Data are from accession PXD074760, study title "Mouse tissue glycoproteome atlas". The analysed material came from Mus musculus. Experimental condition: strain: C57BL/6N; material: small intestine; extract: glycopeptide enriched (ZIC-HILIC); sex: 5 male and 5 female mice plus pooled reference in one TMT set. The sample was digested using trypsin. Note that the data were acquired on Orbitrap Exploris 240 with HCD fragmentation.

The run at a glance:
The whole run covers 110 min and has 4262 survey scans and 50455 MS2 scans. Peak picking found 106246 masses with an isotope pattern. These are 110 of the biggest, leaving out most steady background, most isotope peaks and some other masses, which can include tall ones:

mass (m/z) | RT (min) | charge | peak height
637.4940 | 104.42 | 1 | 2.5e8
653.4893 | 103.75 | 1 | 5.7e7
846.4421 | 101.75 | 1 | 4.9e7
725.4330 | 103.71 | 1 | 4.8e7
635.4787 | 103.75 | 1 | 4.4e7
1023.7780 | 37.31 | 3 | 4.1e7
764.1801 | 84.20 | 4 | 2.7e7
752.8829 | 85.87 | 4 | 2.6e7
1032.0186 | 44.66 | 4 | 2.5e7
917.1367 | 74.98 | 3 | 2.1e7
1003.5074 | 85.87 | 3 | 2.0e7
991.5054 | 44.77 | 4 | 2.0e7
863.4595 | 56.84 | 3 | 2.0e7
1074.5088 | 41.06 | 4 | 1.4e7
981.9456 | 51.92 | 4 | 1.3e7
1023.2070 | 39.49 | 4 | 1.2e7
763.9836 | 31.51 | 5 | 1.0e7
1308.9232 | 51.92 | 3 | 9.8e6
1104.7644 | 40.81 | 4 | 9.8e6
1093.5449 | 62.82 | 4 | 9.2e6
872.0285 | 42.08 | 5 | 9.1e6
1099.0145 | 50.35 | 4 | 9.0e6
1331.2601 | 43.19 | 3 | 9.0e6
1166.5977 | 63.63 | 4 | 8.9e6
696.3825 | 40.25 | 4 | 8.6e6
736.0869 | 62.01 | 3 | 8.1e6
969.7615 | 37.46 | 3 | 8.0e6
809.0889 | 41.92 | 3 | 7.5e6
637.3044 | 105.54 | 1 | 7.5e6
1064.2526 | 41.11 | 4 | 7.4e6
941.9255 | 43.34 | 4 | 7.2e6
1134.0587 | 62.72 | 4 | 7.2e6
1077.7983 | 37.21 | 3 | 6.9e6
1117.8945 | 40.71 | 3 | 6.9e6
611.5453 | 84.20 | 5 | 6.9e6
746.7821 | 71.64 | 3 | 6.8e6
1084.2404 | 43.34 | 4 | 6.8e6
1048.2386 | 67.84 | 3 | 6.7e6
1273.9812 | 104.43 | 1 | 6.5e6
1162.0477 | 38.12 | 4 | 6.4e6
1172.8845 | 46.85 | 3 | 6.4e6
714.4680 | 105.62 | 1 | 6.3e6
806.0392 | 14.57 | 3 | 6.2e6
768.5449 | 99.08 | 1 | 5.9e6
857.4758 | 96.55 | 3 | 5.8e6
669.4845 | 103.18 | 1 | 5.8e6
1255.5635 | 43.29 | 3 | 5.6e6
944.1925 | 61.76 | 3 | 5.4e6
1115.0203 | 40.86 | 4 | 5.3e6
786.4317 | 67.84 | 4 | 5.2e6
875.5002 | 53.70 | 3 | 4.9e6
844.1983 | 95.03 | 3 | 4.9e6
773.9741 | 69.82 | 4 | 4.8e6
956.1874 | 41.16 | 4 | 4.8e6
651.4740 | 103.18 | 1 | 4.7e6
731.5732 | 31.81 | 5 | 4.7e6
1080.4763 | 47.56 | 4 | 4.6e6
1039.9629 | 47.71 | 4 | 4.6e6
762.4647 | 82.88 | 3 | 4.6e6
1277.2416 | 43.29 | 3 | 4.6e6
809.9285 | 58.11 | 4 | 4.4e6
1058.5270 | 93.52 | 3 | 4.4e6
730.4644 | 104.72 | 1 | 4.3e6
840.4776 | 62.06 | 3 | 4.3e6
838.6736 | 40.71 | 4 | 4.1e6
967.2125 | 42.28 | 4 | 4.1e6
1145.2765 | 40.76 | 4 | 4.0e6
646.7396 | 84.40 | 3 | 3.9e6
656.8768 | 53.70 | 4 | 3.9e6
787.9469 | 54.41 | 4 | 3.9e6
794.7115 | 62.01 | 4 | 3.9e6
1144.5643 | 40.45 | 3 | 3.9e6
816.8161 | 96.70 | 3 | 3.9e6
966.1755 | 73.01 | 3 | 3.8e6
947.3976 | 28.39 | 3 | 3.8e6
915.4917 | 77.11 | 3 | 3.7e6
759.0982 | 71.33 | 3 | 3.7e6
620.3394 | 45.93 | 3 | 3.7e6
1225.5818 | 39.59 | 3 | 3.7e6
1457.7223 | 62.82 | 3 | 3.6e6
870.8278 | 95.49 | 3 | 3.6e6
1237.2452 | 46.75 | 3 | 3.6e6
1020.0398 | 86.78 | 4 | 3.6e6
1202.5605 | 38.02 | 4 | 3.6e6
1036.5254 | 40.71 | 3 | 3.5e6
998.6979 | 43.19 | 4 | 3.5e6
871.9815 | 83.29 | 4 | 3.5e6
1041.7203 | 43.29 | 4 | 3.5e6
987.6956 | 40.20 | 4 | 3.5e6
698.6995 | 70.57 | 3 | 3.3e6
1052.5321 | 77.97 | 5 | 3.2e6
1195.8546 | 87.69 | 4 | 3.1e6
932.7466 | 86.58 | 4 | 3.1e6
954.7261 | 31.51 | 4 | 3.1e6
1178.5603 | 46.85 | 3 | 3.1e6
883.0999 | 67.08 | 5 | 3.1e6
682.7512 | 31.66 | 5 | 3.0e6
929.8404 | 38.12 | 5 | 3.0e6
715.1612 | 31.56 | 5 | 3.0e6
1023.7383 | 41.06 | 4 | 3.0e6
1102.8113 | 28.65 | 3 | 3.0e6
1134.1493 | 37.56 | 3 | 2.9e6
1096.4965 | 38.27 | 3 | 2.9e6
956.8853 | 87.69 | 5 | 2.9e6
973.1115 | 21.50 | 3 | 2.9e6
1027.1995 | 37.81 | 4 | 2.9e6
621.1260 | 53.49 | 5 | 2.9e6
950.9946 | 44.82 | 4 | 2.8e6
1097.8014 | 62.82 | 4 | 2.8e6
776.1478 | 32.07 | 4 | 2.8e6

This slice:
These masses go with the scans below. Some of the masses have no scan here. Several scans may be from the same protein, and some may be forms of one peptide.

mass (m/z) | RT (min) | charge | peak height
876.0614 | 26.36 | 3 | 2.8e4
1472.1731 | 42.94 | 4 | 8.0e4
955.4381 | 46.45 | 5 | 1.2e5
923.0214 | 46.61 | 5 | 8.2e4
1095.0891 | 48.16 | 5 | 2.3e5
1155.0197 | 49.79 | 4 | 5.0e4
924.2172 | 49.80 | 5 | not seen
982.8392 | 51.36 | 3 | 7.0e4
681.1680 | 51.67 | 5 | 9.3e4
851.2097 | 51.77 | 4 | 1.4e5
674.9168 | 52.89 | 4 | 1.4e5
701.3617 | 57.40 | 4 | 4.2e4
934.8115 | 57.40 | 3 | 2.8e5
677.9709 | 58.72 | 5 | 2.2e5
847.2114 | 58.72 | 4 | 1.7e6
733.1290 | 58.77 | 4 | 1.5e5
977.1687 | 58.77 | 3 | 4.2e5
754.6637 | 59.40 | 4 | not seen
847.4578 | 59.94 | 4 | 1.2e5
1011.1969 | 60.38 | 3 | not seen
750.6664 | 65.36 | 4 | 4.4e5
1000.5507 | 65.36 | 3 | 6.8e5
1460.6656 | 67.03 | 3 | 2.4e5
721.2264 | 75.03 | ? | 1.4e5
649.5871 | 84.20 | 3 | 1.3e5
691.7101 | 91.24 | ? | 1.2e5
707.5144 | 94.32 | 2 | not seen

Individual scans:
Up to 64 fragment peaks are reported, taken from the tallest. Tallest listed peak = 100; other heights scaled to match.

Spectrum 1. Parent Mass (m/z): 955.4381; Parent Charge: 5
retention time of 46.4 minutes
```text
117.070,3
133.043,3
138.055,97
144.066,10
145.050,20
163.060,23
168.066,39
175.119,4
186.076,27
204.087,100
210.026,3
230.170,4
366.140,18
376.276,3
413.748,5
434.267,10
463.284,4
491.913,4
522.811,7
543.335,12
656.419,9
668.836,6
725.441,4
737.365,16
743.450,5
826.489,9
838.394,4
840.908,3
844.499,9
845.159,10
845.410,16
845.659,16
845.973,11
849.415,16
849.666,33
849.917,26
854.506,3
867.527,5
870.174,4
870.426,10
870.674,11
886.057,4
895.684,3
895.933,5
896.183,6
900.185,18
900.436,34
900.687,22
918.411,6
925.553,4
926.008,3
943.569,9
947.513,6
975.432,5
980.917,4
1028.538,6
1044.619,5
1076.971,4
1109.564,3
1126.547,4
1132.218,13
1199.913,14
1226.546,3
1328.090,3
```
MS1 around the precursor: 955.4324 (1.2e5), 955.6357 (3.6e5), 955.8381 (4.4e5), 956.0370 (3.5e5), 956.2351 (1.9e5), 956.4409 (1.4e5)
Fragment ions: ox HexNAc at 204.087, ox HexNAc fragment at 138.055, ox HexNAc-2H2O at 168.066, Y1⁴⁺+i at 900.436, Y0⁴⁺+i at 849.666, ox HexNAc-H2O at 186.076, Y0⁴⁺+2i at 849.917, Y1⁴⁺+2i at 900.687, Y1⁴⁺ at 900.185, ox HexHexNAc at 366.140, Y0⁴⁺ at 849.415, y10²⁺ at 737.365, Y1³⁺ at 1199.913, Y0³⁺ at 1132.218, b3 at 543.335, ox HexNAc fragment at 144.066, y5²⁺ at 434.267, b6-H2O at 826.489, b6 at 844.499, b4 at 656.419, b7 at 943.569, y13²⁺ at 918.411, y9²⁺ at 668.836, b8 at 1044.619, y5 at 867.527, y14²⁺ at 975.432, b5 at 743.450, y12²⁺ at 838.394, b7-H2O at 925.553, y10³⁺ at 491.913, cleaved tag at 230.170, y1 at 175.119, b5-H2O at 725.441, imm C(cam) at 133.043, y18²⁺ at 1226.546
Putative IDs:
* [TMT6plex]-ALEISTVTC[Carbamidomethyl]QLNC[Carbamidomethyl]SDHGHC[Carbamidomethyl]DSFTK[TMT6plex]R plus an N-glycan near 1379 Da; its composition is open (very likely, 90%)
From: Dyslexia-associated protein KIAA0319-like protein (Kiaa0319l, Q8K135)

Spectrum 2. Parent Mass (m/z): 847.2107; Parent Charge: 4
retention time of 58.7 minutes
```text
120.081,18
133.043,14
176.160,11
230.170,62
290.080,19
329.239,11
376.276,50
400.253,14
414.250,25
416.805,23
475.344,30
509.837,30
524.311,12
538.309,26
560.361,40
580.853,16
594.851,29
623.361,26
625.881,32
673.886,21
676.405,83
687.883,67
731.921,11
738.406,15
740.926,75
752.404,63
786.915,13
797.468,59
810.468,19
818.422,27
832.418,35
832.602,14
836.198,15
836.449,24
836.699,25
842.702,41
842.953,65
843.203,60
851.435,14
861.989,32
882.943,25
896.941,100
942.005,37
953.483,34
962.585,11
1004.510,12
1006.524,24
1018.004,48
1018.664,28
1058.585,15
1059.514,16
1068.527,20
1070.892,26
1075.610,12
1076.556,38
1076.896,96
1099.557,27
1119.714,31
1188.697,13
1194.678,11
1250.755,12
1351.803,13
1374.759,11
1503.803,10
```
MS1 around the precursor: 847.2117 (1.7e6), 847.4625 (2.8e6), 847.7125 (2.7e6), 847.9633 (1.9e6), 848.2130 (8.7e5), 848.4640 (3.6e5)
Fragment ions: b13²⁺ at 896.941, y8²⁺ at 676.405, y9²⁺ at 740.926, b10²⁺ at 687.883, parent-NH3⁴⁺ at 842.953, b11²⁺ at 752.404, cleaved tag at 230.170, parent-NH3⁴⁺+i at 843.203, y10²⁺ at 797.468, y1 at 376.276, b15²⁺ at 1018.004, parent-H2O⁴⁺ at 842.702, y6²⁺ at 560.361, y12²⁺ at 942.005, b12²⁺ at 832.418, b14²⁺ at 953.483, y7²⁺ at 625.881, y11²⁺ at 861.989, y6 at 1119.714, y5²⁺ at 509.837, y2 at 475.344, b8²⁺ at 594.851, y5 at 1018.664, y15²⁺ at 1099.557, b7²⁺ at 538.309, b9²⁺ at 623.361, b5²⁺ at 414.250, y13²⁺ at 1006.524, y3²⁺ at 416.805, b16²⁺ at 1068.527, b5-NH3 at 810.468, internal EC[Carbamidomethyl] at 290.080, imm F at 120.081, b16-H2O²⁺ at 1059.514, b7-NH3 at 1058.585, imm C(cam) at 133.043, y3 at 832.602, b8 at 1188.697, y8 at 1351.803, y7 at 1250.755, b7 at 1075.610, y9-H2O²⁺ at 731.921, b10 at 1374.759, b1 at 329.239, b11 at 1503.803
Putative IDs:
* [TMT6plex]-VVRNEFTLGEEC[Carbamidomethyl]ELETMTGEK[TMT6plex]VK[TMT6plex] (near certain, 99%)
From: Fatty acid-binding protein, liver (Fabp1, P12710)

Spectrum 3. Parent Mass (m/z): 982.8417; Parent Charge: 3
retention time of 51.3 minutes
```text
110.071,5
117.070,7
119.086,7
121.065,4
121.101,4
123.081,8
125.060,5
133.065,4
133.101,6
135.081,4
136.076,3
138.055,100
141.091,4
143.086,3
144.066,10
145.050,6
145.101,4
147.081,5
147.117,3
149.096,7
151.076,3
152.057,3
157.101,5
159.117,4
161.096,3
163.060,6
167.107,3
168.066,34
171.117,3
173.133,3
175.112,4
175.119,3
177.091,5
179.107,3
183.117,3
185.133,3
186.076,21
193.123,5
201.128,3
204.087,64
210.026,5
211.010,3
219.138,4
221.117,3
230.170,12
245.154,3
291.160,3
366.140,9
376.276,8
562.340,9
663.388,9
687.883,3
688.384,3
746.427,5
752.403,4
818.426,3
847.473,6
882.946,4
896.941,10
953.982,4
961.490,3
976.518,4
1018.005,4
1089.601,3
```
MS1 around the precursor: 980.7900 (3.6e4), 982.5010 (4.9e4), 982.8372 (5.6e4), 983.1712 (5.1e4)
Fragment ions: cleaved tag at 230.170, b13²⁺ at 896.941, y4 at 663.388, y3 at 562.340, y1 at 376.276, y6-CH4SO at 847.473, y5-CH4SO at 746.427, y7-CH4SO at 976.518, b11²⁺ at 752.403, b15²⁺ at 1018.005, b10²⁺+i at 688.384, b10²⁺ at 687.883, y8-CH4SO at 1089.601
Putative IDs:
* [TMT6plex]-VVRNEFTLGEEC[Carbamidomethyl]ELETM[Oxidation]TGEK[TMT6plex] picked at isotope +1 (likely, 75%)
From: Fatty acid-binding protein, liver (Fabp1, P12710), if the peptide is right

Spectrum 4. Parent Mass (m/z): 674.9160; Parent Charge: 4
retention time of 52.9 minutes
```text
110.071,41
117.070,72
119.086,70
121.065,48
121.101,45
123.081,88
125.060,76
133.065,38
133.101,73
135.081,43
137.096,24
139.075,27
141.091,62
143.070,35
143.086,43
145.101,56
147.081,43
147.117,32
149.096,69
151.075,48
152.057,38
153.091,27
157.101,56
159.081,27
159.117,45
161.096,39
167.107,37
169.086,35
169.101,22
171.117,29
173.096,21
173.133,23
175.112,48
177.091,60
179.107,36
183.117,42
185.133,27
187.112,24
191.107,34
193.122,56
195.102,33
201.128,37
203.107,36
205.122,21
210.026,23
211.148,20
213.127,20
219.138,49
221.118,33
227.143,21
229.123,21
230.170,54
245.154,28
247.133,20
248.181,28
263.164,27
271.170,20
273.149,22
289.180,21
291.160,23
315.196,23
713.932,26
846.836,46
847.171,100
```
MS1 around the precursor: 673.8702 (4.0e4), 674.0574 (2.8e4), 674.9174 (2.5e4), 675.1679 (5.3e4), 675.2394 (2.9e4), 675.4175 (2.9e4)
Fragment ions: cleaved tag at 230.170, y8²⁺ at 713.932
Putative IDs:
* [TMT6plex]-AVVK[TMT6plex]LEGDNK[TMT6plex]MVTTFK[TMT6plex] (toss-up, 60%)
From: Fatty acid-binding protein, liver (Fabp1, P12710), if the peptide is right

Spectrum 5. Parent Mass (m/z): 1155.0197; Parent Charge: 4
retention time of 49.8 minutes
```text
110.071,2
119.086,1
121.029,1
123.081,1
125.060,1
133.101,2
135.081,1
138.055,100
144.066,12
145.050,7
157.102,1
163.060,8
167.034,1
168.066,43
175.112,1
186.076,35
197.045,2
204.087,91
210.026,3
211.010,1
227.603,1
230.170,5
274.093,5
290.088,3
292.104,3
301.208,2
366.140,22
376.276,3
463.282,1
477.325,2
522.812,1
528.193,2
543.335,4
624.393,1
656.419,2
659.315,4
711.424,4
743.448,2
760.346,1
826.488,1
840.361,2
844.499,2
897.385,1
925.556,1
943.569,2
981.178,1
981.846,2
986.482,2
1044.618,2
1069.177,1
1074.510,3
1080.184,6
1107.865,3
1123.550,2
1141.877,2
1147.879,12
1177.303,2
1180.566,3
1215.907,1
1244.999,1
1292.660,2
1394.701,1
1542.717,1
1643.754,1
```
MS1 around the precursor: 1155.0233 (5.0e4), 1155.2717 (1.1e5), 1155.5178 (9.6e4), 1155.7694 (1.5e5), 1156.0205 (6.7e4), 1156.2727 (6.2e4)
Fragment ions: ox HexNAc fragment at 138.055, ox HexNAc at 204.087, ox HexNAc-2H2O at 168.066, ox HexNAc-H2O at 186.076, ox HexHexNAc at 366.140, ox HexNAc fragment at 144.066, Y1³⁺ at 1147.879, Y0³⁺ at 1080.184, cleaved tag at 230.170, y9²⁺ at 659.315, y4 at 711.424, b3 at 543.335, y8 at 1180.566, y1 at 376.276, b4 at 656.419, b6 at 844.499, y6 at 986.482, b7 at 943.569, b8 at 1044.618, b1 at 301.208, imm H at 110.071, ox Hex2HexNAc at 528.193, b5 at 743.448, y7 at 1123.550, y2 at 477.325, y12²⁺ at 840.361, b6-H2O at 826.488, b7-H2O at 925.556, y11²⁺ at 760.346, y3 at 624.393, y13²⁺ at 897.385
Putative IDs:
* [TMT6plex]-ALEISTVTC[Carbamidomethyl]QLNC[Carbamidomethyl]SDHGHC[Carbamidomethyl]DSFTK[TMT6plex], glycosylated (about 1379 Da of glycan, composition uncertain) (very likely, 90%)
From: Dyslexia-associated protein KIAA0319-like protein (Kiaa0319l, Q8K135)

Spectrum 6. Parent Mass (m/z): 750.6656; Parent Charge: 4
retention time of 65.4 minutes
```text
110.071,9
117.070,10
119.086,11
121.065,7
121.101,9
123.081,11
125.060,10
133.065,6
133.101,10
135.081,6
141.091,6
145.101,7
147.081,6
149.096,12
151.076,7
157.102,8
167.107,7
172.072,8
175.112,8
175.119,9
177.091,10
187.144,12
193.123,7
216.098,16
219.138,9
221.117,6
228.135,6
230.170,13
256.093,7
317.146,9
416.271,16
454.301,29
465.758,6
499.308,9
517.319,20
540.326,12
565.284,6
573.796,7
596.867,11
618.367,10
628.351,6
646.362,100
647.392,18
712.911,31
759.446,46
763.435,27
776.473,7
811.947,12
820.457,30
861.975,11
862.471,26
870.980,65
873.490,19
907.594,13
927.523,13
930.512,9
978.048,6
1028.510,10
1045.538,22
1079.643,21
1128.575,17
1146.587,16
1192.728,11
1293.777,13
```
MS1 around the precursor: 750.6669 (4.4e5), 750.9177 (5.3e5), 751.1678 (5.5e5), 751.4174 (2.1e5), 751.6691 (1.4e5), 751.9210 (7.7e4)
Fragment ions: b4 at 646.362, y13²⁺ at 870.980, b5 at 759.446, y10²⁺ at 712.911, y12²⁺ at 820.457, y5²⁺ at 454.301, y11²⁺ at 763.435, y13-NH3²⁺ at 862.471, b8 at 1045.538, y7 at 1079.643, b3 at 517.319, b6 at 873.490, y9²⁺ at 647.392, b9-H2O at 1128.575, internal TN at 216.098, b9 at 1146.587, b2 at 416.271, cleaved tag at 230.170, y9 at 1293.777, y14²⁺ at 927.523, y5 at 907.594, y7²⁺ at 540.326, y12-NH3²⁺ at 811.947, y8²⁺ at 596.867, y8 at 1192.728, y13-H2O²⁺ at 861.975, a4 at 618.367, b8-NH3 at 1028.510, y1 at 175.119, internal TNT at 317.146, b7 at 930.512, b3-H2O at 499.308, internal NG at 172.072, y15²⁺ at 978.048, b4-H2O at 628.351, internal LN at 228.135
Putative IDs:
* [TMT6plex]-SVTELNGDTITNTMTLGDIVYK[TMT6plex]R (near certain, 99%)
From: Fatty acid-binding protein, liver (Fabp1, P12710)

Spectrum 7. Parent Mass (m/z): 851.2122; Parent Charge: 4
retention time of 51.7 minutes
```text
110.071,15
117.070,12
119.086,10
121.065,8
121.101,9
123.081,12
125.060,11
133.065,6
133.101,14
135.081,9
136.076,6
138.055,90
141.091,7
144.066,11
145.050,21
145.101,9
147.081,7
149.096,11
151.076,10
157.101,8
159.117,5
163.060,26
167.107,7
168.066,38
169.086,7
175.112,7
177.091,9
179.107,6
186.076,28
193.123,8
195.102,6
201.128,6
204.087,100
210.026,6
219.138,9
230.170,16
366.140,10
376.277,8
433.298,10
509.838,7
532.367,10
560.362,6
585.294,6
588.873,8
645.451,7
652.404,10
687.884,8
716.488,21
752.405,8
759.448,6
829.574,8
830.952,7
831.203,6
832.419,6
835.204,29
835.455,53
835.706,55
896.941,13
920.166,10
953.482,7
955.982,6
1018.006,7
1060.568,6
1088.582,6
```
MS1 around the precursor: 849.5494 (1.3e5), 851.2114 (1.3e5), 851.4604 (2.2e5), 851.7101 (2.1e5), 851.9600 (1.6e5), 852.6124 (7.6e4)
Relative to scan 2, this peptide measures about 16.01 Da heavier. Recurring here: that scan's b11²⁺, b12²⁺, b13²⁺, b14²⁺, b15²⁺, y1, y5²⁺ and y6²⁺.
Fragment ions: parent-CH4SO⁴⁺+2i at 835.706, parent-CH4SO⁴⁺+i at 835.455, parent-CH4SO⁴⁺ at 835.204, cleaved tag at 230.170, b13²⁺ at 896.941, y1 at 376.277, b11²⁺ at 752.405, b10²⁺ at 687.884, b15²⁺ at 1018.006, b14²⁺ at 953.482, y5²⁺ at 509.838, b12²⁺ at 832.419, y6²⁺ at 560.362
Putative IDs:
* [TMT6plex]-VVRNEFTLGEEC[Carbamidomethyl]ELETM[Oxidation]TGEK[TMT6plex]VK[TMT6plex] (very likely, 90%)
From: Fatty acid-binding protein, liver (Fabp1, P12710)

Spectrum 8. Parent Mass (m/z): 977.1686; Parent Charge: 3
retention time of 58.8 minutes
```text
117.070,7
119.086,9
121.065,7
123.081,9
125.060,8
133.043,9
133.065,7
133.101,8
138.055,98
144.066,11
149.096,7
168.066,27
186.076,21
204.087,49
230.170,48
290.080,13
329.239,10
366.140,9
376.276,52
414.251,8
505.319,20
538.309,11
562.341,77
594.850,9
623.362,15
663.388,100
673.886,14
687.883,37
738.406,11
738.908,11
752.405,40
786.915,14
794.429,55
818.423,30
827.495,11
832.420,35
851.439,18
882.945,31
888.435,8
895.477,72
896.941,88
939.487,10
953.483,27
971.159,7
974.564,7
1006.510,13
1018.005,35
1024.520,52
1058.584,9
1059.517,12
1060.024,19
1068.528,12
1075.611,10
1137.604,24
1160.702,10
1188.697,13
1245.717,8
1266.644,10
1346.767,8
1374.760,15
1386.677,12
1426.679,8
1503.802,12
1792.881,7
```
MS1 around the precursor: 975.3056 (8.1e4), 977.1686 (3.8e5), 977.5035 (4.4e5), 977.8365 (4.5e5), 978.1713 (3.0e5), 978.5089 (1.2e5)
Compared with scan 2, this peptide measures about 456.33 Da lighter. Shared peaks include that scan's b11, b11²⁺, b12²⁺, b13²⁺, b14²⁺, b15²⁺, b16²⁺ and y1. Moved by the same mass: scan 2's y5 to 562.341 (y3 here), y6 to 663.388 (y4 here), y7 to 794.429 (y5 here), y8 to 895.477 (y6 here).
Fragment ions: y4 at 663.388, b13²⁺ at 896.941, y3 at 562.341, y6 at 895.477, y5 at 794.429, y1 at 376.276, y7 at 1024.520, cleaved tag at 230.170, b11²⁺ at 752.405, b10²⁺ at 687.883, b15²⁺ at 1018.005, b12²⁺ at 832.420, b14²⁺ at 953.483, y8 at 1137.604, y2 at 505.319, b16-NH3²⁺ at 1060.024, b9²⁺ at 623.362, b10 at 1374.760, b8 at 1188.697, y7-H2O at 1006.510, internal EC[Carbamidomethyl] at 290.080, b16-H2O²⁺ at 1059.517, b11 at 1503.802, b16²⁺ at 1068.528, b5 at 827.495, b7²⁺ at 538.309, b7 at 1075.611, b1 at 329.239, a8 at 1160.702, y9 at 1266.644, imm C(cam) at 133.043, b8²⁺ at 594.850, b7-NH3 at 1058.584, b5²⁺ at 414.251, b9 at 1245.717, y10 at 1426.679, a10 at 1346.767, b13-NH3²⁺ at 888.435, parent-H2O³⁺ at 971.159, b13 at 1792.881, b6 at 974.564
Putative IDs:
* [TMT6plex]-VVRNEFTLGEEC[Carbamidomethyl]ELETMTGEK[TMT6plex] (near certain, 99%)
From: Fatty acid-binding protein, liver (Fabp1, P12710)

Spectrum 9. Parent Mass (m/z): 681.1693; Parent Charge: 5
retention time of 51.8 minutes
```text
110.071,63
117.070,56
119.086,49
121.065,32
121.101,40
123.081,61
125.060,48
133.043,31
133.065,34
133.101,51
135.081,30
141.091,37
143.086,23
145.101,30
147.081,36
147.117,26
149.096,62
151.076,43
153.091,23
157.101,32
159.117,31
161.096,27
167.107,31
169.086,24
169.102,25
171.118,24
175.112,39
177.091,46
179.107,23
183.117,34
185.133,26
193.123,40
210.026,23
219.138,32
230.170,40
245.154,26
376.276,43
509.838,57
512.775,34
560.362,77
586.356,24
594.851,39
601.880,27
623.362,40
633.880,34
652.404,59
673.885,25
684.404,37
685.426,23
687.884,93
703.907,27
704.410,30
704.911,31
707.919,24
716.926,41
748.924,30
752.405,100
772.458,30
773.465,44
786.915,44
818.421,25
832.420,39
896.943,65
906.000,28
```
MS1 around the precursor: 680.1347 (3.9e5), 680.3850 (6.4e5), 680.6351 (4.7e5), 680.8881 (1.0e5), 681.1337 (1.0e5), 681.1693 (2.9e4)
Same neutral mass as scan 7, at another charge and at about the same time. The peaks in common include that scan's b10²⁺, b11²⁺, b12²⁺, b13²⁺, y1, y5²⁺ and y6²⁺.
Fragment ions: b11²⁺ at 752.405, b10²⁺ at 687.884, y6²⁺ at 560.362, b13²⁺ at 896.943, y8-CH4SO²⁺ at 652.404, y5²⁺ at 509.838, y1 at 376.276, y9-CH4SO²⁺ at 716.926, cleaved tag at 230.170, b9²⁺ at 623.362, b8²⁺ at 594.851, b12²⁺ at 832.420, y8²⁺ at 684.404, y7²⁺ at 633.880, imm C(cam) at 133.043, y9²⁺ at 748.924, y7-CH4SO²⁺ at 601.880
Putative IDs:
* [TMT6plex]-VVRNEFTLGEEC[Carbamidomethyl]ELETM[Oxidation]TGEK[TMT6plex]VK[TMT6plex] (near certain, 99%)
From: Fatty acid-binding protein, liver (Fabp1, P12710)

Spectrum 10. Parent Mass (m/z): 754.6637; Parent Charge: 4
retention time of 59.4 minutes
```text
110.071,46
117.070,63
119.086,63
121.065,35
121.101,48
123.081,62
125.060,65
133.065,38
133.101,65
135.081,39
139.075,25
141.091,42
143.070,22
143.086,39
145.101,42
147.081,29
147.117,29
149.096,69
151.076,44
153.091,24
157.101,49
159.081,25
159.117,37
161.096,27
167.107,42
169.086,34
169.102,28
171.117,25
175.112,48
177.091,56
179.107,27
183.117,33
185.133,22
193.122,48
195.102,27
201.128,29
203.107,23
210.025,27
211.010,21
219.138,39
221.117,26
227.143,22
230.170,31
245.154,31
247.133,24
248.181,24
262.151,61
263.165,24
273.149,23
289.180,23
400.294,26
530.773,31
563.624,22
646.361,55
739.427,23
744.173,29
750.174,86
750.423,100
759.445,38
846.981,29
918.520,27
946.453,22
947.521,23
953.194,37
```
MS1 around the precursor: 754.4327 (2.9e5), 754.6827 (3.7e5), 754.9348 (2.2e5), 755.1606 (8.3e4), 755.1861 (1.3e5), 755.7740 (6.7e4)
Fragment ions: b4 at 646.361, b5 at 759.445, cleaved tag at 230.170
Putative IDs:
* [TMT6plex]-SVTELNGDTITNTM[Oxidation]TLGDIVYK[TMT6plex]R (toss-up, 60%)
From: Fatty acid-binding protein, liver (Fabp1, P12710), if the peptide is right

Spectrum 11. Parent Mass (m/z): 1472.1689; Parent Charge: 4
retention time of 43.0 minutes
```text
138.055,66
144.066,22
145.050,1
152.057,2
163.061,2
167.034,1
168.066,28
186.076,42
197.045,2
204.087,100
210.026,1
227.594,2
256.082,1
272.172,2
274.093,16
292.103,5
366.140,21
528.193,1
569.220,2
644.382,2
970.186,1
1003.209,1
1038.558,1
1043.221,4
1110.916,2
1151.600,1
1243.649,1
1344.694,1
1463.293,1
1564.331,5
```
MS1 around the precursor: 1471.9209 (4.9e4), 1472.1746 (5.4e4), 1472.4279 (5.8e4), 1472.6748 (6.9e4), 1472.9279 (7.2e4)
Fragment ions: -
Putative IDs: none found

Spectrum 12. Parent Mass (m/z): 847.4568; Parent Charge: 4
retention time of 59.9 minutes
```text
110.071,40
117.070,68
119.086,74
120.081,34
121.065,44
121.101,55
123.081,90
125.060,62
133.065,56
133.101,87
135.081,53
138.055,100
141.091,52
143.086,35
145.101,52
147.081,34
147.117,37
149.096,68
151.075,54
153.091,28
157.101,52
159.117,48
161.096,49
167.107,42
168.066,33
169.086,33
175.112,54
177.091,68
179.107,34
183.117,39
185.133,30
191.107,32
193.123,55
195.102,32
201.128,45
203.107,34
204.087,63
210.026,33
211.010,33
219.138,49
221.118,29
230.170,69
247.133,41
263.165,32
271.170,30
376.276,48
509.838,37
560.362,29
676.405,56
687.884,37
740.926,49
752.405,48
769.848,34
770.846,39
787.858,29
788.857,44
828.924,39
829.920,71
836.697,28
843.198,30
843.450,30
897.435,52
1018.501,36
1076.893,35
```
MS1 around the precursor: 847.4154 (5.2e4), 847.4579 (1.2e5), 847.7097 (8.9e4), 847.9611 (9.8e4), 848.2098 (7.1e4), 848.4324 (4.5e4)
Fragment ions: -
Putative IDs: unknown

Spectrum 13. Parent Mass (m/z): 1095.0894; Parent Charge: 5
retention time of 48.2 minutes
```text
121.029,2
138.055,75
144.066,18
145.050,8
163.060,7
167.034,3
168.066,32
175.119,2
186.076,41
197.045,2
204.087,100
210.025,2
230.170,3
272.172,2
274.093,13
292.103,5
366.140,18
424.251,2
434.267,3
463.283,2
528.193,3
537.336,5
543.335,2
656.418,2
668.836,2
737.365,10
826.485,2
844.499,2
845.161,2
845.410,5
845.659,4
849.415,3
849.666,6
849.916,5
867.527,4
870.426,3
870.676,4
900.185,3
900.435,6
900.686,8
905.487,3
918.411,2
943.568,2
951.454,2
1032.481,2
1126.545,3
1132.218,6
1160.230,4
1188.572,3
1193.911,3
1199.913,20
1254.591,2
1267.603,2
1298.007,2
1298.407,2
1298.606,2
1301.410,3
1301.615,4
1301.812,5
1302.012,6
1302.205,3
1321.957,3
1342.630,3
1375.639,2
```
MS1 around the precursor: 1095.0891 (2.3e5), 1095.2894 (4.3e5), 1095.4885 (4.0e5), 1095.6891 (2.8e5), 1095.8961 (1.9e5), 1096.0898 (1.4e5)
Fragment ions: ox HexNAc at 204.087, ox HexNAc fragment at 138.055, ox HexNAc-H2O at 186.076, ox HexNAc-2H2O at 168.066, Y1³⁺ at 1199.913, ox HexHexNAc at 366.140, ox HexNAc fragment at 144.066, y10²⁺ at 737.365, Y1⁴⁺+2i at 900.686, Y1⁴⁺+i at 900.435, Y0³⁺ at 1132.218, Y0⁴⁺+i at 849.666, Y0⁴⁺+2i at 849.916, y5 at 867.527, Y1⁴⁺ at 900.185, y5²⁺ at 434.267, Y0⁴⁺ at 849.415, cleaved tag at 230.170, ox Hex2HexNAc at 528.193, b3 at 543.335, y9²⁺ at 668.836, b7 at 943.568, Y4³⁺ at 1375.639, Y2³⁺ at 1267.603, b6 at 844.499, y13²⁺ at 918.411, y1 at 175.119, b6-H2O at 826.485, b4 at 656.418
Putative IDs:
* [TMT6plex]-ALEISTVTC[Carbamidomethyl]QLNC[Carbamidomethyl]SDHGHC[Carbamidomethyl]DSFTK[TMT6plex]R plus an N-glycan near 2077 Da; its composition is open (very likely, 90%)
From: Dyslexia-associated protein KIAA0319-like protein (Kiaa0319l, Q8K135)

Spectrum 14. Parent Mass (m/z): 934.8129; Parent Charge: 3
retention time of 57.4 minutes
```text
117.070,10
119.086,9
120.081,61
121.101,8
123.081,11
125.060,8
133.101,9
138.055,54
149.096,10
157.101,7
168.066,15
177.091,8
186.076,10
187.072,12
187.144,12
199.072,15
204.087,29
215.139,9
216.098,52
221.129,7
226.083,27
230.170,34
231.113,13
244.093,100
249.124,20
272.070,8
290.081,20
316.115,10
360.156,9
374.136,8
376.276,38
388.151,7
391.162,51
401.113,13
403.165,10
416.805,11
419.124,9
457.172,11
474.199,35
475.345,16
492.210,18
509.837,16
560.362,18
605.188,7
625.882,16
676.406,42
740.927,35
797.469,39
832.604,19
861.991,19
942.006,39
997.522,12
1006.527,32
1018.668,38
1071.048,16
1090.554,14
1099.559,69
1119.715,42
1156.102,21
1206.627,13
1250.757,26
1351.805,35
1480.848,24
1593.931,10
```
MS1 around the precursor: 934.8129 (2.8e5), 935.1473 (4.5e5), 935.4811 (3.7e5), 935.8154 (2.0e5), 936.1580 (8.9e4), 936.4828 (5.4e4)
Against scan 2, this peptide measures about 583.40 Da lighter. The peaks in common include that scan's y8, y8²⁺, y9²⁺, y10²⁺, y11²⁺, y12²⁺, y13²⁺ and y15²⁺. Moved by the same mass: that scan's b7 to 492.210 (b4 here).
Fragment ions: b2 at 244.093, y15²⁺ at 1099.559, imm F at 120.081, a2 at 216.098, b3 at 391.162, y8²⁺ at 676.406, y6 at 1119.715, y12²⁺ at 942.006, y10²⁺ at 797.469, y1 at 376.276, y5 at 1018.668, b4-H2O at 474.199, y9²⁺ at 740.927, y8 at 1351.805, cleaved tag at 230.170, y13²⁺ at 1006.527, b2-H2O at 226.083, y7 at 1250.757, y9 at 1480.848, y16²⁺ at 1156.102, internal EC[Carbamidomethyl] at 290.081, internal FT at 249.124, y11²⁺ at 861.991, y3 at 832.604, y6²⁺ at 560.362, b4 at 492.210, y7²⁺ at 625.882, y5²⁺ at 509.837, y2 at 475.345, y14²⁺ at 1071.048, y15-H2O²⁺ at 1090.554, internal FT-H2O at 231.113, y17²⁺ at 1206.627, internal EEC[Carbamidomethyl]-H2O at 401.113, internal TL-CO at 187.144, y13-H2O²⁺ at 997.522, internal GE at 187.072, y3²⁺ at 416.805, y10 at 1593.931, internal C[Carbamidomethyl]EL at 403.165, internal GEE at 316.115, internal EEC[Carbamidomethyl] at 419.124, internal TL at 215.139, internal EC[Carbamidomethyl]-H2O at 272.070, b3-NH3 at 374.136, internal FT-CO at 221.129
Putative IDs:
* NEFTLGEEC[Carbamidomethyl]ELETMTGEK[TMT6plex]VK[TMT6plex] (near certain, 99%)
From: Fatty acid-binding protein, liver (Fabp1, P12710)

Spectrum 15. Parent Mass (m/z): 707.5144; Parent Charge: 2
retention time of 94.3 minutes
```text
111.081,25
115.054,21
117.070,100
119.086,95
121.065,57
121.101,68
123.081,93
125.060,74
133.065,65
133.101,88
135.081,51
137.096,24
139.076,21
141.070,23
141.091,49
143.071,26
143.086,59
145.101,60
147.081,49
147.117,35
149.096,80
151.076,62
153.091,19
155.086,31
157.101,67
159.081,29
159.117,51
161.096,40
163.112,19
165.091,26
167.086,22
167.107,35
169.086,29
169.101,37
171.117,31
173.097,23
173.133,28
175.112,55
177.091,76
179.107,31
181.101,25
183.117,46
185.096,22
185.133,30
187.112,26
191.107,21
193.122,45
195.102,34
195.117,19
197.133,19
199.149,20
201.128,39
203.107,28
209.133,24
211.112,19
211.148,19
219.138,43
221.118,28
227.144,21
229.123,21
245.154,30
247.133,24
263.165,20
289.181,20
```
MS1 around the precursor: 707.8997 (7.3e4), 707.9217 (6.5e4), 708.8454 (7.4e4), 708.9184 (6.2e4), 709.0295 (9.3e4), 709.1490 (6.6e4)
Fragment ions: -
Putative IDs: no reliable match

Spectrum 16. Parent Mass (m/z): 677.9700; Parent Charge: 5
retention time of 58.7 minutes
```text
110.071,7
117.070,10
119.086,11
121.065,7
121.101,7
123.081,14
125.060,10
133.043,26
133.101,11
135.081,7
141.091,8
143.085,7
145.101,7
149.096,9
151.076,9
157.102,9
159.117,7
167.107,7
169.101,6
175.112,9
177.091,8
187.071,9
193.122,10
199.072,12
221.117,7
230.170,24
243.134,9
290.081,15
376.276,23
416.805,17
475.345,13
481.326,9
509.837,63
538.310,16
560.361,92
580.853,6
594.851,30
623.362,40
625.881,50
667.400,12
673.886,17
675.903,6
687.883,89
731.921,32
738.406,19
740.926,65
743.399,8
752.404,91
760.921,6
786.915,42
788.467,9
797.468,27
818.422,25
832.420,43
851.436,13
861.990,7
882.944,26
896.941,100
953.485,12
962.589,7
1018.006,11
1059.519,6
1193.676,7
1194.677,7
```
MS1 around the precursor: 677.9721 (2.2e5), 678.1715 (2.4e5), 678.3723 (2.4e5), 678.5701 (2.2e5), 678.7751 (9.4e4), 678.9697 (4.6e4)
Same neutral mass as scan 2, at another charge and at about the same time. Recurring here: scan 2's y2, y3²⁺, y5²⁺, y6²⁺, y7²⁺, y9²⁺, y10²⁺ and y11²⁺.
Fragment ions: b13²⁺ at 896.941, y6²⁺ at 560.361, b11²⁺ at 752.404, b10²⁺ at 687.883, y9²⁺ at 740.926, y5²⁺ at 509.837, y7²⁺ at 625.881, b12²⁺ at 832.420, b9²⁺ at 623.362, y9-H2O²⁺ at 731.921, b8²⁺ at 594.851, y10²⁺ at 797.468, imm C(cam) at 133.043, cleaved tag at 230.170, y1 at 376.276, y3²⁺ at 416.805, b7²⁺ at 538.310, internal EC[Carbamidomethyl] at 290.081, y2 at 475.345, b14²⁺ at 953.485, y8-H2O²⁺ at 667.400, b15²⁺ at 1018.006, internal EL at 243.134, y10-H2O²⁺ at 788.467, internal GE at 187.071, y4²⁺ at 481.326, b11-H2O²⁺ at 743.399, y11²⁺ at 861.990, b16-H2O²⁺ at 1059.519
Putative IDs:
* [TMT6plex]-VVRNEFTLGEEC[Carbamidomethyl]ELETMTGEK[TMT6plex]VK[TMT6plex] (near certain, 99%)
From: Fatty acid-binding protein, liver (Fabp1, P12710)

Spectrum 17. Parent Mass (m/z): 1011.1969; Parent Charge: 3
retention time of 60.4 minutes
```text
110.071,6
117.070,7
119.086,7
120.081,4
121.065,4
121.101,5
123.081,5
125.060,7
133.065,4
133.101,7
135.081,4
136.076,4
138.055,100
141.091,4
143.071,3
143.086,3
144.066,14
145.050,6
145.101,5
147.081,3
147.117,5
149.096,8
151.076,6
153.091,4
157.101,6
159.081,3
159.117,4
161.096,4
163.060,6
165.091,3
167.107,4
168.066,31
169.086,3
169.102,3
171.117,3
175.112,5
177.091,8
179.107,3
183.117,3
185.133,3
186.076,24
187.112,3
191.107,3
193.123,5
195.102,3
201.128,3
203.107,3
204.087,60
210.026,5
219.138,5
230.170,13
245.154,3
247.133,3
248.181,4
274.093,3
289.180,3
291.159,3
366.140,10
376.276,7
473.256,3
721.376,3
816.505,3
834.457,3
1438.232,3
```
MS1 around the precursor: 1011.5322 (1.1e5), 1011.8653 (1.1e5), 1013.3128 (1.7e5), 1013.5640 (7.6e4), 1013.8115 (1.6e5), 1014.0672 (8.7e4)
Compared with scan 14, this peptide measures about 229.15 Da heavier. The peaks in common include that scan's y1. Moved by the same mass: scan 14's b2 to 473.256, b4 to 721.376.
Fragment ions: cleaved tag at 230.170, y1 at 376.276, imm F at 120.081, b2 at 473.256, b4 at 721.376, b5 at 834.457
Putative IDs:
* [TMT6plex]-NEFTLGEEC[Carbamidomethyl]ELETMTGEK[TMT6plex]VK[TMT6plex] (toss-up, 60%)
From: Fatty acid-binding protein, liver (Fabp1, P12710), if the peptide is right

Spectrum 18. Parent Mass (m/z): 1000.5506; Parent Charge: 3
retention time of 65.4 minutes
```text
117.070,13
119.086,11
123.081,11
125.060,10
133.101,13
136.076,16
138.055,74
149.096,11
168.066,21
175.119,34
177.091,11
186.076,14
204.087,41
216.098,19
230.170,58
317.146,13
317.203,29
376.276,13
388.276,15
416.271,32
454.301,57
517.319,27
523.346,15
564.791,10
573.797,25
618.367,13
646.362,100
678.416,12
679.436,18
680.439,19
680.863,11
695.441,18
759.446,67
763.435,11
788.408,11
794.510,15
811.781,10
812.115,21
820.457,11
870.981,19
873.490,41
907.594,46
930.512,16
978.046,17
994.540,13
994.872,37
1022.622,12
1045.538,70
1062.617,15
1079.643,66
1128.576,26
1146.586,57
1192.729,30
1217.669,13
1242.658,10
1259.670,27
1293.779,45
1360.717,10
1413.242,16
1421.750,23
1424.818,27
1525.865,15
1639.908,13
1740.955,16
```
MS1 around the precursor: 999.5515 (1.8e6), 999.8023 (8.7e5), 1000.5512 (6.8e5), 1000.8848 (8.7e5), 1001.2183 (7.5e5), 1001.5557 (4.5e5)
The same neutral mass as scan 6, in a different charge state and at about the same time. Recurring here: scan 6's y5²⁺, y7, y8, y9, y11²⁺, y12²⁺, y13²⁺ and y15²⁺.
Fragment ions: b4 at 646.362, b8 at 1045.538, b5 at 759.446, y7 at 1079.643, cleaved tag at 230.170, b9 at 1146.586, y5²⁺ at 454.301, y5 at 907.594, y9 at 1293.779, b6 at 873.490, parent-NH3³⁺ at 994.872, y1 at 175.119, b2 at 416.271, y8 at 1192.729, b1 at 317.203, b10 at 1259.670, b3 at 517.319, y10 at 1424.818, b9-H2O at 1128.576, y13²⁺ at 870.981, internal TN at 216.098, y3 at 695.441, y15²⁺ at 978.046, imm Y at 136.076, b7 at 930.512, y13 at 1740.955, y11 at 1525.865, y4 at 794.510, y7-NH3 at 1062.617, a2 at 388.276, a4 at 618.367, parent-H2O³⁺ at 994.540, y12 at 1639.908, internal TNT at 317.146, y3-NH3 at 678.416, y6 at 1022.622, y11²⁺ at 763.435, y12²⁺ at 820.457, b11 at 1360.717
Putative IDs:
* [TMT6plex]-SVTELNGDTITNTMTLGDIVYK[TMT6plex]R (near certain, 99%)
From: Fatty acid-binding protein, liver (Fabp1, P12710)

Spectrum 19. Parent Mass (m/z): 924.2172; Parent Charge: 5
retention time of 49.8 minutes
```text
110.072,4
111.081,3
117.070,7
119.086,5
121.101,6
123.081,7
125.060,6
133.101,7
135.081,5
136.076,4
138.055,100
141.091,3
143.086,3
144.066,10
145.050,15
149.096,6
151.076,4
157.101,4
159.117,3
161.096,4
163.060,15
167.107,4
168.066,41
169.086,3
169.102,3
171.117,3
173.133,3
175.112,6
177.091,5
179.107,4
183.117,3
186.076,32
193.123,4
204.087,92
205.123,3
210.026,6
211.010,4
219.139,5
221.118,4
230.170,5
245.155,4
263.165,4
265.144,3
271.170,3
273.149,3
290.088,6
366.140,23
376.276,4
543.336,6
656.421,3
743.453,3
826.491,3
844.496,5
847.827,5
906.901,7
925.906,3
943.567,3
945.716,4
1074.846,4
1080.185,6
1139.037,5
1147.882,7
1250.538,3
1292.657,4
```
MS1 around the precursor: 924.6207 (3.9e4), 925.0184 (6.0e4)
Fragment ions: ox HexNAc fragment at 138.055, ox HexNAc at 204.087, ox HexNAc-2H2O at 168.066, ox HexNAc-H2O at 186.076, ox HexHexNAc at 366.140, ox HexNAc fragment at 144.066, Y1³⁺ at 1147.882, b3 at 543.336, Y0³⁺ at 1080.185, cleaved tag at 230.170, b6 at 844.496, imm H at 110.072, y1 at 376.276, b5 at 743.453, b7 at 943.567, b6-H2O at 826.491, b4 at 656.421
Putative IDs:
* [TMT6plex]-ALEISTVTC[Carbamidomethyl]QLNC[Carbamidomethyl]SDHGHC[Carbamidomethyl]DSFTK[TMT6plex] carrying about 1379 Da of N-glycan of unsettled composition (very likely, 90%)
From: Dyslexia-associated protein KIAA0319-like protein (Kiaa0319l, Q8K135)

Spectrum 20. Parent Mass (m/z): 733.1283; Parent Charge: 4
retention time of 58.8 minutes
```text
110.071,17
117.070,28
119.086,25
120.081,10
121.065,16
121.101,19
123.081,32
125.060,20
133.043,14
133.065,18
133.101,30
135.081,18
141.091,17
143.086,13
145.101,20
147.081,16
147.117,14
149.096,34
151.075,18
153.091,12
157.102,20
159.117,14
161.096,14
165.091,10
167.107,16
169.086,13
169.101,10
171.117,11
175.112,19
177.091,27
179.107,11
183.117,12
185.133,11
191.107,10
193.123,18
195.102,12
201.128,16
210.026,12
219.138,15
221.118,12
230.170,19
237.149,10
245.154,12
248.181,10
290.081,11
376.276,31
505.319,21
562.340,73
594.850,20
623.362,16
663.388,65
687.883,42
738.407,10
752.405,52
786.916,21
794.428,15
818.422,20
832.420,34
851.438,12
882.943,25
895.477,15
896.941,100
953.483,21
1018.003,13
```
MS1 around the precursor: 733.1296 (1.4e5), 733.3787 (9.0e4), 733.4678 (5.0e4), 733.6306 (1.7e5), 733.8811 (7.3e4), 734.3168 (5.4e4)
Same neutral mass as scan 8, in a different charge state and at about the same time. Recurring here: scan 8's b14²⁺, b15²⁺, y1, y2, y3, y4, y5 and y6.
Fragment ions: b13²⁺ at 896.941, y3 at 562.340, y4 at 663.388, b11²⁺ at 752.405, b10²⁺ at 687.883, b12²⁺ at 832.420, y1 at 376.276, b14²⁺ at 953.483, y2 at 505.319, b8²⁺ at 594.850, cleaved tag at 230.170, b9²⁺ at 623.362, y5 at 794.428, y6 at 895.477, imm C(cam) at 133.043, b15²⁺ at 1018.003, imm F at 120.081
Putative IDs:
* [TMT6plex]-VVRNEFTLGEEC[Carbamidomethyl]ELETMTGEK[TMT6plex] (near certain, 99%)
From: Fatty acid-binding protein, liver (Fabp1, P12710)

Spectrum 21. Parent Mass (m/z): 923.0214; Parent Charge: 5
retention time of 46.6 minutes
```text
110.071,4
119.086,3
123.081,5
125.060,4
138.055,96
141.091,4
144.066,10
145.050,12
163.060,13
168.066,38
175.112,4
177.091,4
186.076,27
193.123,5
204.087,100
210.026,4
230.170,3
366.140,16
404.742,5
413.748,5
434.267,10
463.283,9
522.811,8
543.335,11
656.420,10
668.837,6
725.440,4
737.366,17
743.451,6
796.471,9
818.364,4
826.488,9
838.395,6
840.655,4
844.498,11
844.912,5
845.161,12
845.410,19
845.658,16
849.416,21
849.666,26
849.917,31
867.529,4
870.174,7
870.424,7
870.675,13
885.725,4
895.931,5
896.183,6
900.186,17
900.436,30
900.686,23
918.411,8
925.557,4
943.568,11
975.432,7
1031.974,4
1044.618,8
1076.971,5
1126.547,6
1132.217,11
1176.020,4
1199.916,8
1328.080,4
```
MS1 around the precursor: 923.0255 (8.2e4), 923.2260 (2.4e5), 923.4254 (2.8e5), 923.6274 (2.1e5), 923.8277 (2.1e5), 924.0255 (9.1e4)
Fragment ions: ox HexNAc at 204.087, ox HexNAc fragment at 138.055, ox HexNAc-2H2O at 168.066, Y0⁴⁺+2i at 849.917, Y1⁴⁺+i at 900.436, ox HexNAc-H2O at 186.076, Y0⁴⁺+i at 849.666, Y1⁴⁺+2i at 900.686, Y0⁴⁺ at 849.416, y10²⁺ at 737.366, Y1⁴⁺ at 900.186, ox HexHexNAc at 366.140, b3 at 543.335, b7 at 943.568, b6 at 844.498, Y0³⁺ at 1132.217, b4 at 656.420, y5²⁺ at 434.267, ox HexNAc fragment at 144.066, b6-H2O at 826.488, Y1³⁺ at 1199.916, y13²⁺ at 918.411, b8 at 1044.618, y14²⁺ at 975.432, y9²⁺ at 668.837, y12²⁺ at 838.395, b5 at 743.451, b7-H2O at 925.557, y15²⁺ at 1031.974, y5 at 867.529, imm H at 110.071, b5-H2O at 725.440, y17²⁺ at 1176.020, cleaved tag at 230.170
Putative IDs:
* [TMT6plex]-ALEISTVTC[Carbamidomethyl]QLN[Glycan:HexNAc2Hex5]C[Carbamidomethyl]SDHGHC[Carbamidomethyl]DSFTK[TMT6plex]R (very likely, 90%)
From: Dyslexia-associated protein KIAA0319-like protein (Kiaa0319l, Q8K135)

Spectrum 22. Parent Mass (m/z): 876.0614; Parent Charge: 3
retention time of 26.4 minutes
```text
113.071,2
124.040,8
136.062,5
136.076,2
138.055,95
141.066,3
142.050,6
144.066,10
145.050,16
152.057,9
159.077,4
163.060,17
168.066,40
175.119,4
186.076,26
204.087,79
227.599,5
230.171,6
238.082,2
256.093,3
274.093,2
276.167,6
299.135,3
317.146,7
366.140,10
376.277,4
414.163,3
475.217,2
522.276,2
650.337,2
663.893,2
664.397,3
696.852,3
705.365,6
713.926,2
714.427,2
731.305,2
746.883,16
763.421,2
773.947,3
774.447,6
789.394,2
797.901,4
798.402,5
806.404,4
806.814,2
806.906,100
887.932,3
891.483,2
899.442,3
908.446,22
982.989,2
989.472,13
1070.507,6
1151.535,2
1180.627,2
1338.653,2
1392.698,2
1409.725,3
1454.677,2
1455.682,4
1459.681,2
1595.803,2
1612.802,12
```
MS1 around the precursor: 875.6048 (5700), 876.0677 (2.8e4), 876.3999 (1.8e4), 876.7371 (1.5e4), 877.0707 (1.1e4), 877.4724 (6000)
Fragment ions: Y1²⁺ at 806.906, ox HexNAc fragment at 138.055, ox HexNAc at 204.087, ox HexNAc-2H2O at 168.066, ox HexNAc-H2O at 186.076, Y2²⁺ at 908.446, Y3²⁺ at 989.472, Y1 at 1612.802, ox HexHexNAc at 366.140, ox HexNAc fragment at 144.066, cleaved tag at 230.171, Y4²⁺ at 1070.507, Y0²⁺ at 705.365, y2 at 276.167, y1 at 175.119, Y0 at 1409.725, b2 at 522.276, b5 at 891.483, Y5²⁺ at 1151.535, b3 at 650.337, b4 at 763.421, imm Y at 136.076
Putative IDs:
* [TMT6plex]-YEQLQNETR, glycosylated (about 1216 Da of glycan, composition uncertain) (very likely, 90%)
From: Lysosomal acid phosphatase (Acp2, P24638)

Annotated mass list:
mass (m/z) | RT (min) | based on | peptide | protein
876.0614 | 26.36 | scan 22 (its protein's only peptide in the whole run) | [TMT6plex]-YEQLQNETR plus an N-glycan near 1216 Da; its composition is open | Acp2 (rests on one peptide)
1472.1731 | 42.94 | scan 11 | unknown | -
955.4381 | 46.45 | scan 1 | [TMT6plex]-ALEISTVTC[Carbamidomethyl]QLNC[Carbamidomethyl]SDHGHC[Carbamidomethyl]DSFTK[TMT6plex]R with an N-glycan of about 1379 Da, composition not settled | Kiaa0319l
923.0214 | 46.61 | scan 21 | [TMT6plex]-ALEISTVTC[Carbamidomethyl]QLN[Glycan:HexNAc2Hex5]C[Carbamidomethyl]SDHGHC[Carbamidomethyl]DSFTK[TMT6plex]R | Kiaa0319l
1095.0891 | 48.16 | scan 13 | [TMT6plex]-ALEISTVTC[Carbamidomethyl]QLNC[Carbamidomethyl]SDHGHC[Carbamidomethyl]DSFTK[TMT6plex]R with an N-glycan of about 2077 Da, composition not settled | Kiaa0319l
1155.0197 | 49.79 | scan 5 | [TMT6plex]-ALEISTVTC[Carbamidomethyl]QLNC[Carbamidomethyl]SDHGHC[Carbamidomethyl]DSFTK[TMT6plex], glycosylated (about 1379 Da of glycan, composition uncertain) | Kiaa0319l
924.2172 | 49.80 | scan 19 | [TMT6plex]-ALEISTVTC[Carbamidomethyl]QLNC[Carbamidomethyl]SDHGHC[Carbamidomethyl]DSFTK[TMT6plex], glycosylated (about 1379 Da of glycan, composition uncertain) | Kiaa0319l
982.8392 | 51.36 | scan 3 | [TMT6plex]-VVRNEFTLGEEC[Carbamidomethyl]ELETM[Oxidation]TGEK[TMT6plex] picked at isotope +1 (uncertain) | Fabp1, if the peptide is right
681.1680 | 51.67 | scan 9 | [TMT6plex]-VVRNEFTLGEEC[Carbamidomethyl]ELETM[Oxidation]TGEK[TMT6plex]VK[TMT6plex] | Fabp1
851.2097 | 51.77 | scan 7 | [TMT6plex]-VVRNEFTLGEEC[Carbamidomethyl]ELETM[Oxidation]TGEK[TMT6plex]VK[TMT6plex] | Fabp1
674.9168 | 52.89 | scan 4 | [TMT6plex]-AVVK[TMT6plex]LEGDNK[TMT6plex]MVTTFK[TMT6plex] (uncertain) | Fabp1, if the peptide is right
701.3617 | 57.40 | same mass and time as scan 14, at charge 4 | NEFTLGEEC[Carbamidomethyl]ELETMTGEK[TMT6plex]VK[TMT6plex] | Fabp1
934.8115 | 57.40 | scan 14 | NEFTLGEEC[Carbamidomethyl]ELETMTGEK[TMT6plex]VK[TMT6plex] | Fabp1
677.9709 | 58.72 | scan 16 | [TMT6plex]-VVRNEFTLGEEC[Carbamidomethyl]ELETMTGEK[TMT6plex]VK[TMT6plex] | Fabp1
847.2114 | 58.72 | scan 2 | [TMT6plex]-VVRNEFTLGEEC[Carbamidomethyl]ELETMTGEK[TMT6plex]VK[TMT6plex] | Fabp1
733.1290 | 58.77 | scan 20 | [TMT6plex]-VVRNEFTLGEEC[Carbamidomethyl]ELETMTGEK[TMT6plex] | Fabp1
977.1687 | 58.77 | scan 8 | [TMT6plex]-VVRNEFTLGEEC[Carbamidomethyl]ELETMTGEK[TMT6plex] | Fabp1
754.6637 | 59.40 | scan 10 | [TMT6plex]-SVTELNGDTITNTM[Oxidation]TLGDIVYK[TMT6plex]R (uncertain) | Fabp1, if the peptide is right
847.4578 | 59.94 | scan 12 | unknown | -
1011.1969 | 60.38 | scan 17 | [TMT6plex]-NEFTLGEEC[Carbamidomethyl]ELETMTGEK[TMT6plex]VK[TMT6plex] (uncertain) | Fabp1, if the peptide is right
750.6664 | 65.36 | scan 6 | [TMT6plex]-SVTELNGDTITNTMTLGDIVYK[TMT6plex]R | Fabp1
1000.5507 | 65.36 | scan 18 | [TMT6plex]-SVTELNGDTITNTMTLGDIVYK[TMT6plex]R | Fabp1
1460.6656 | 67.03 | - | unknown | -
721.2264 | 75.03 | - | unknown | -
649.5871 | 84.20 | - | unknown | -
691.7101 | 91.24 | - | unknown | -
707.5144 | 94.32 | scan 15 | unknown | -

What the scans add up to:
- Scans 1, 5, 13, 19 and 21: 2 peptides of Dyslexia-associated protein KIAA0319-like protein (Kiaa0319l, Q8K135). These scans cover residues 878-902 of its 1048 residues.
- Scans 2, 6, 7, 8, 9, 14, 16, 18 and 20: 4 peptides of Fatty acid-binding protein, liver (Fabp1, P12710). These scans cover residues 58-80 and 100-122 of its 127 residues. Scans 3, 4, 10 and 17 may belong here too.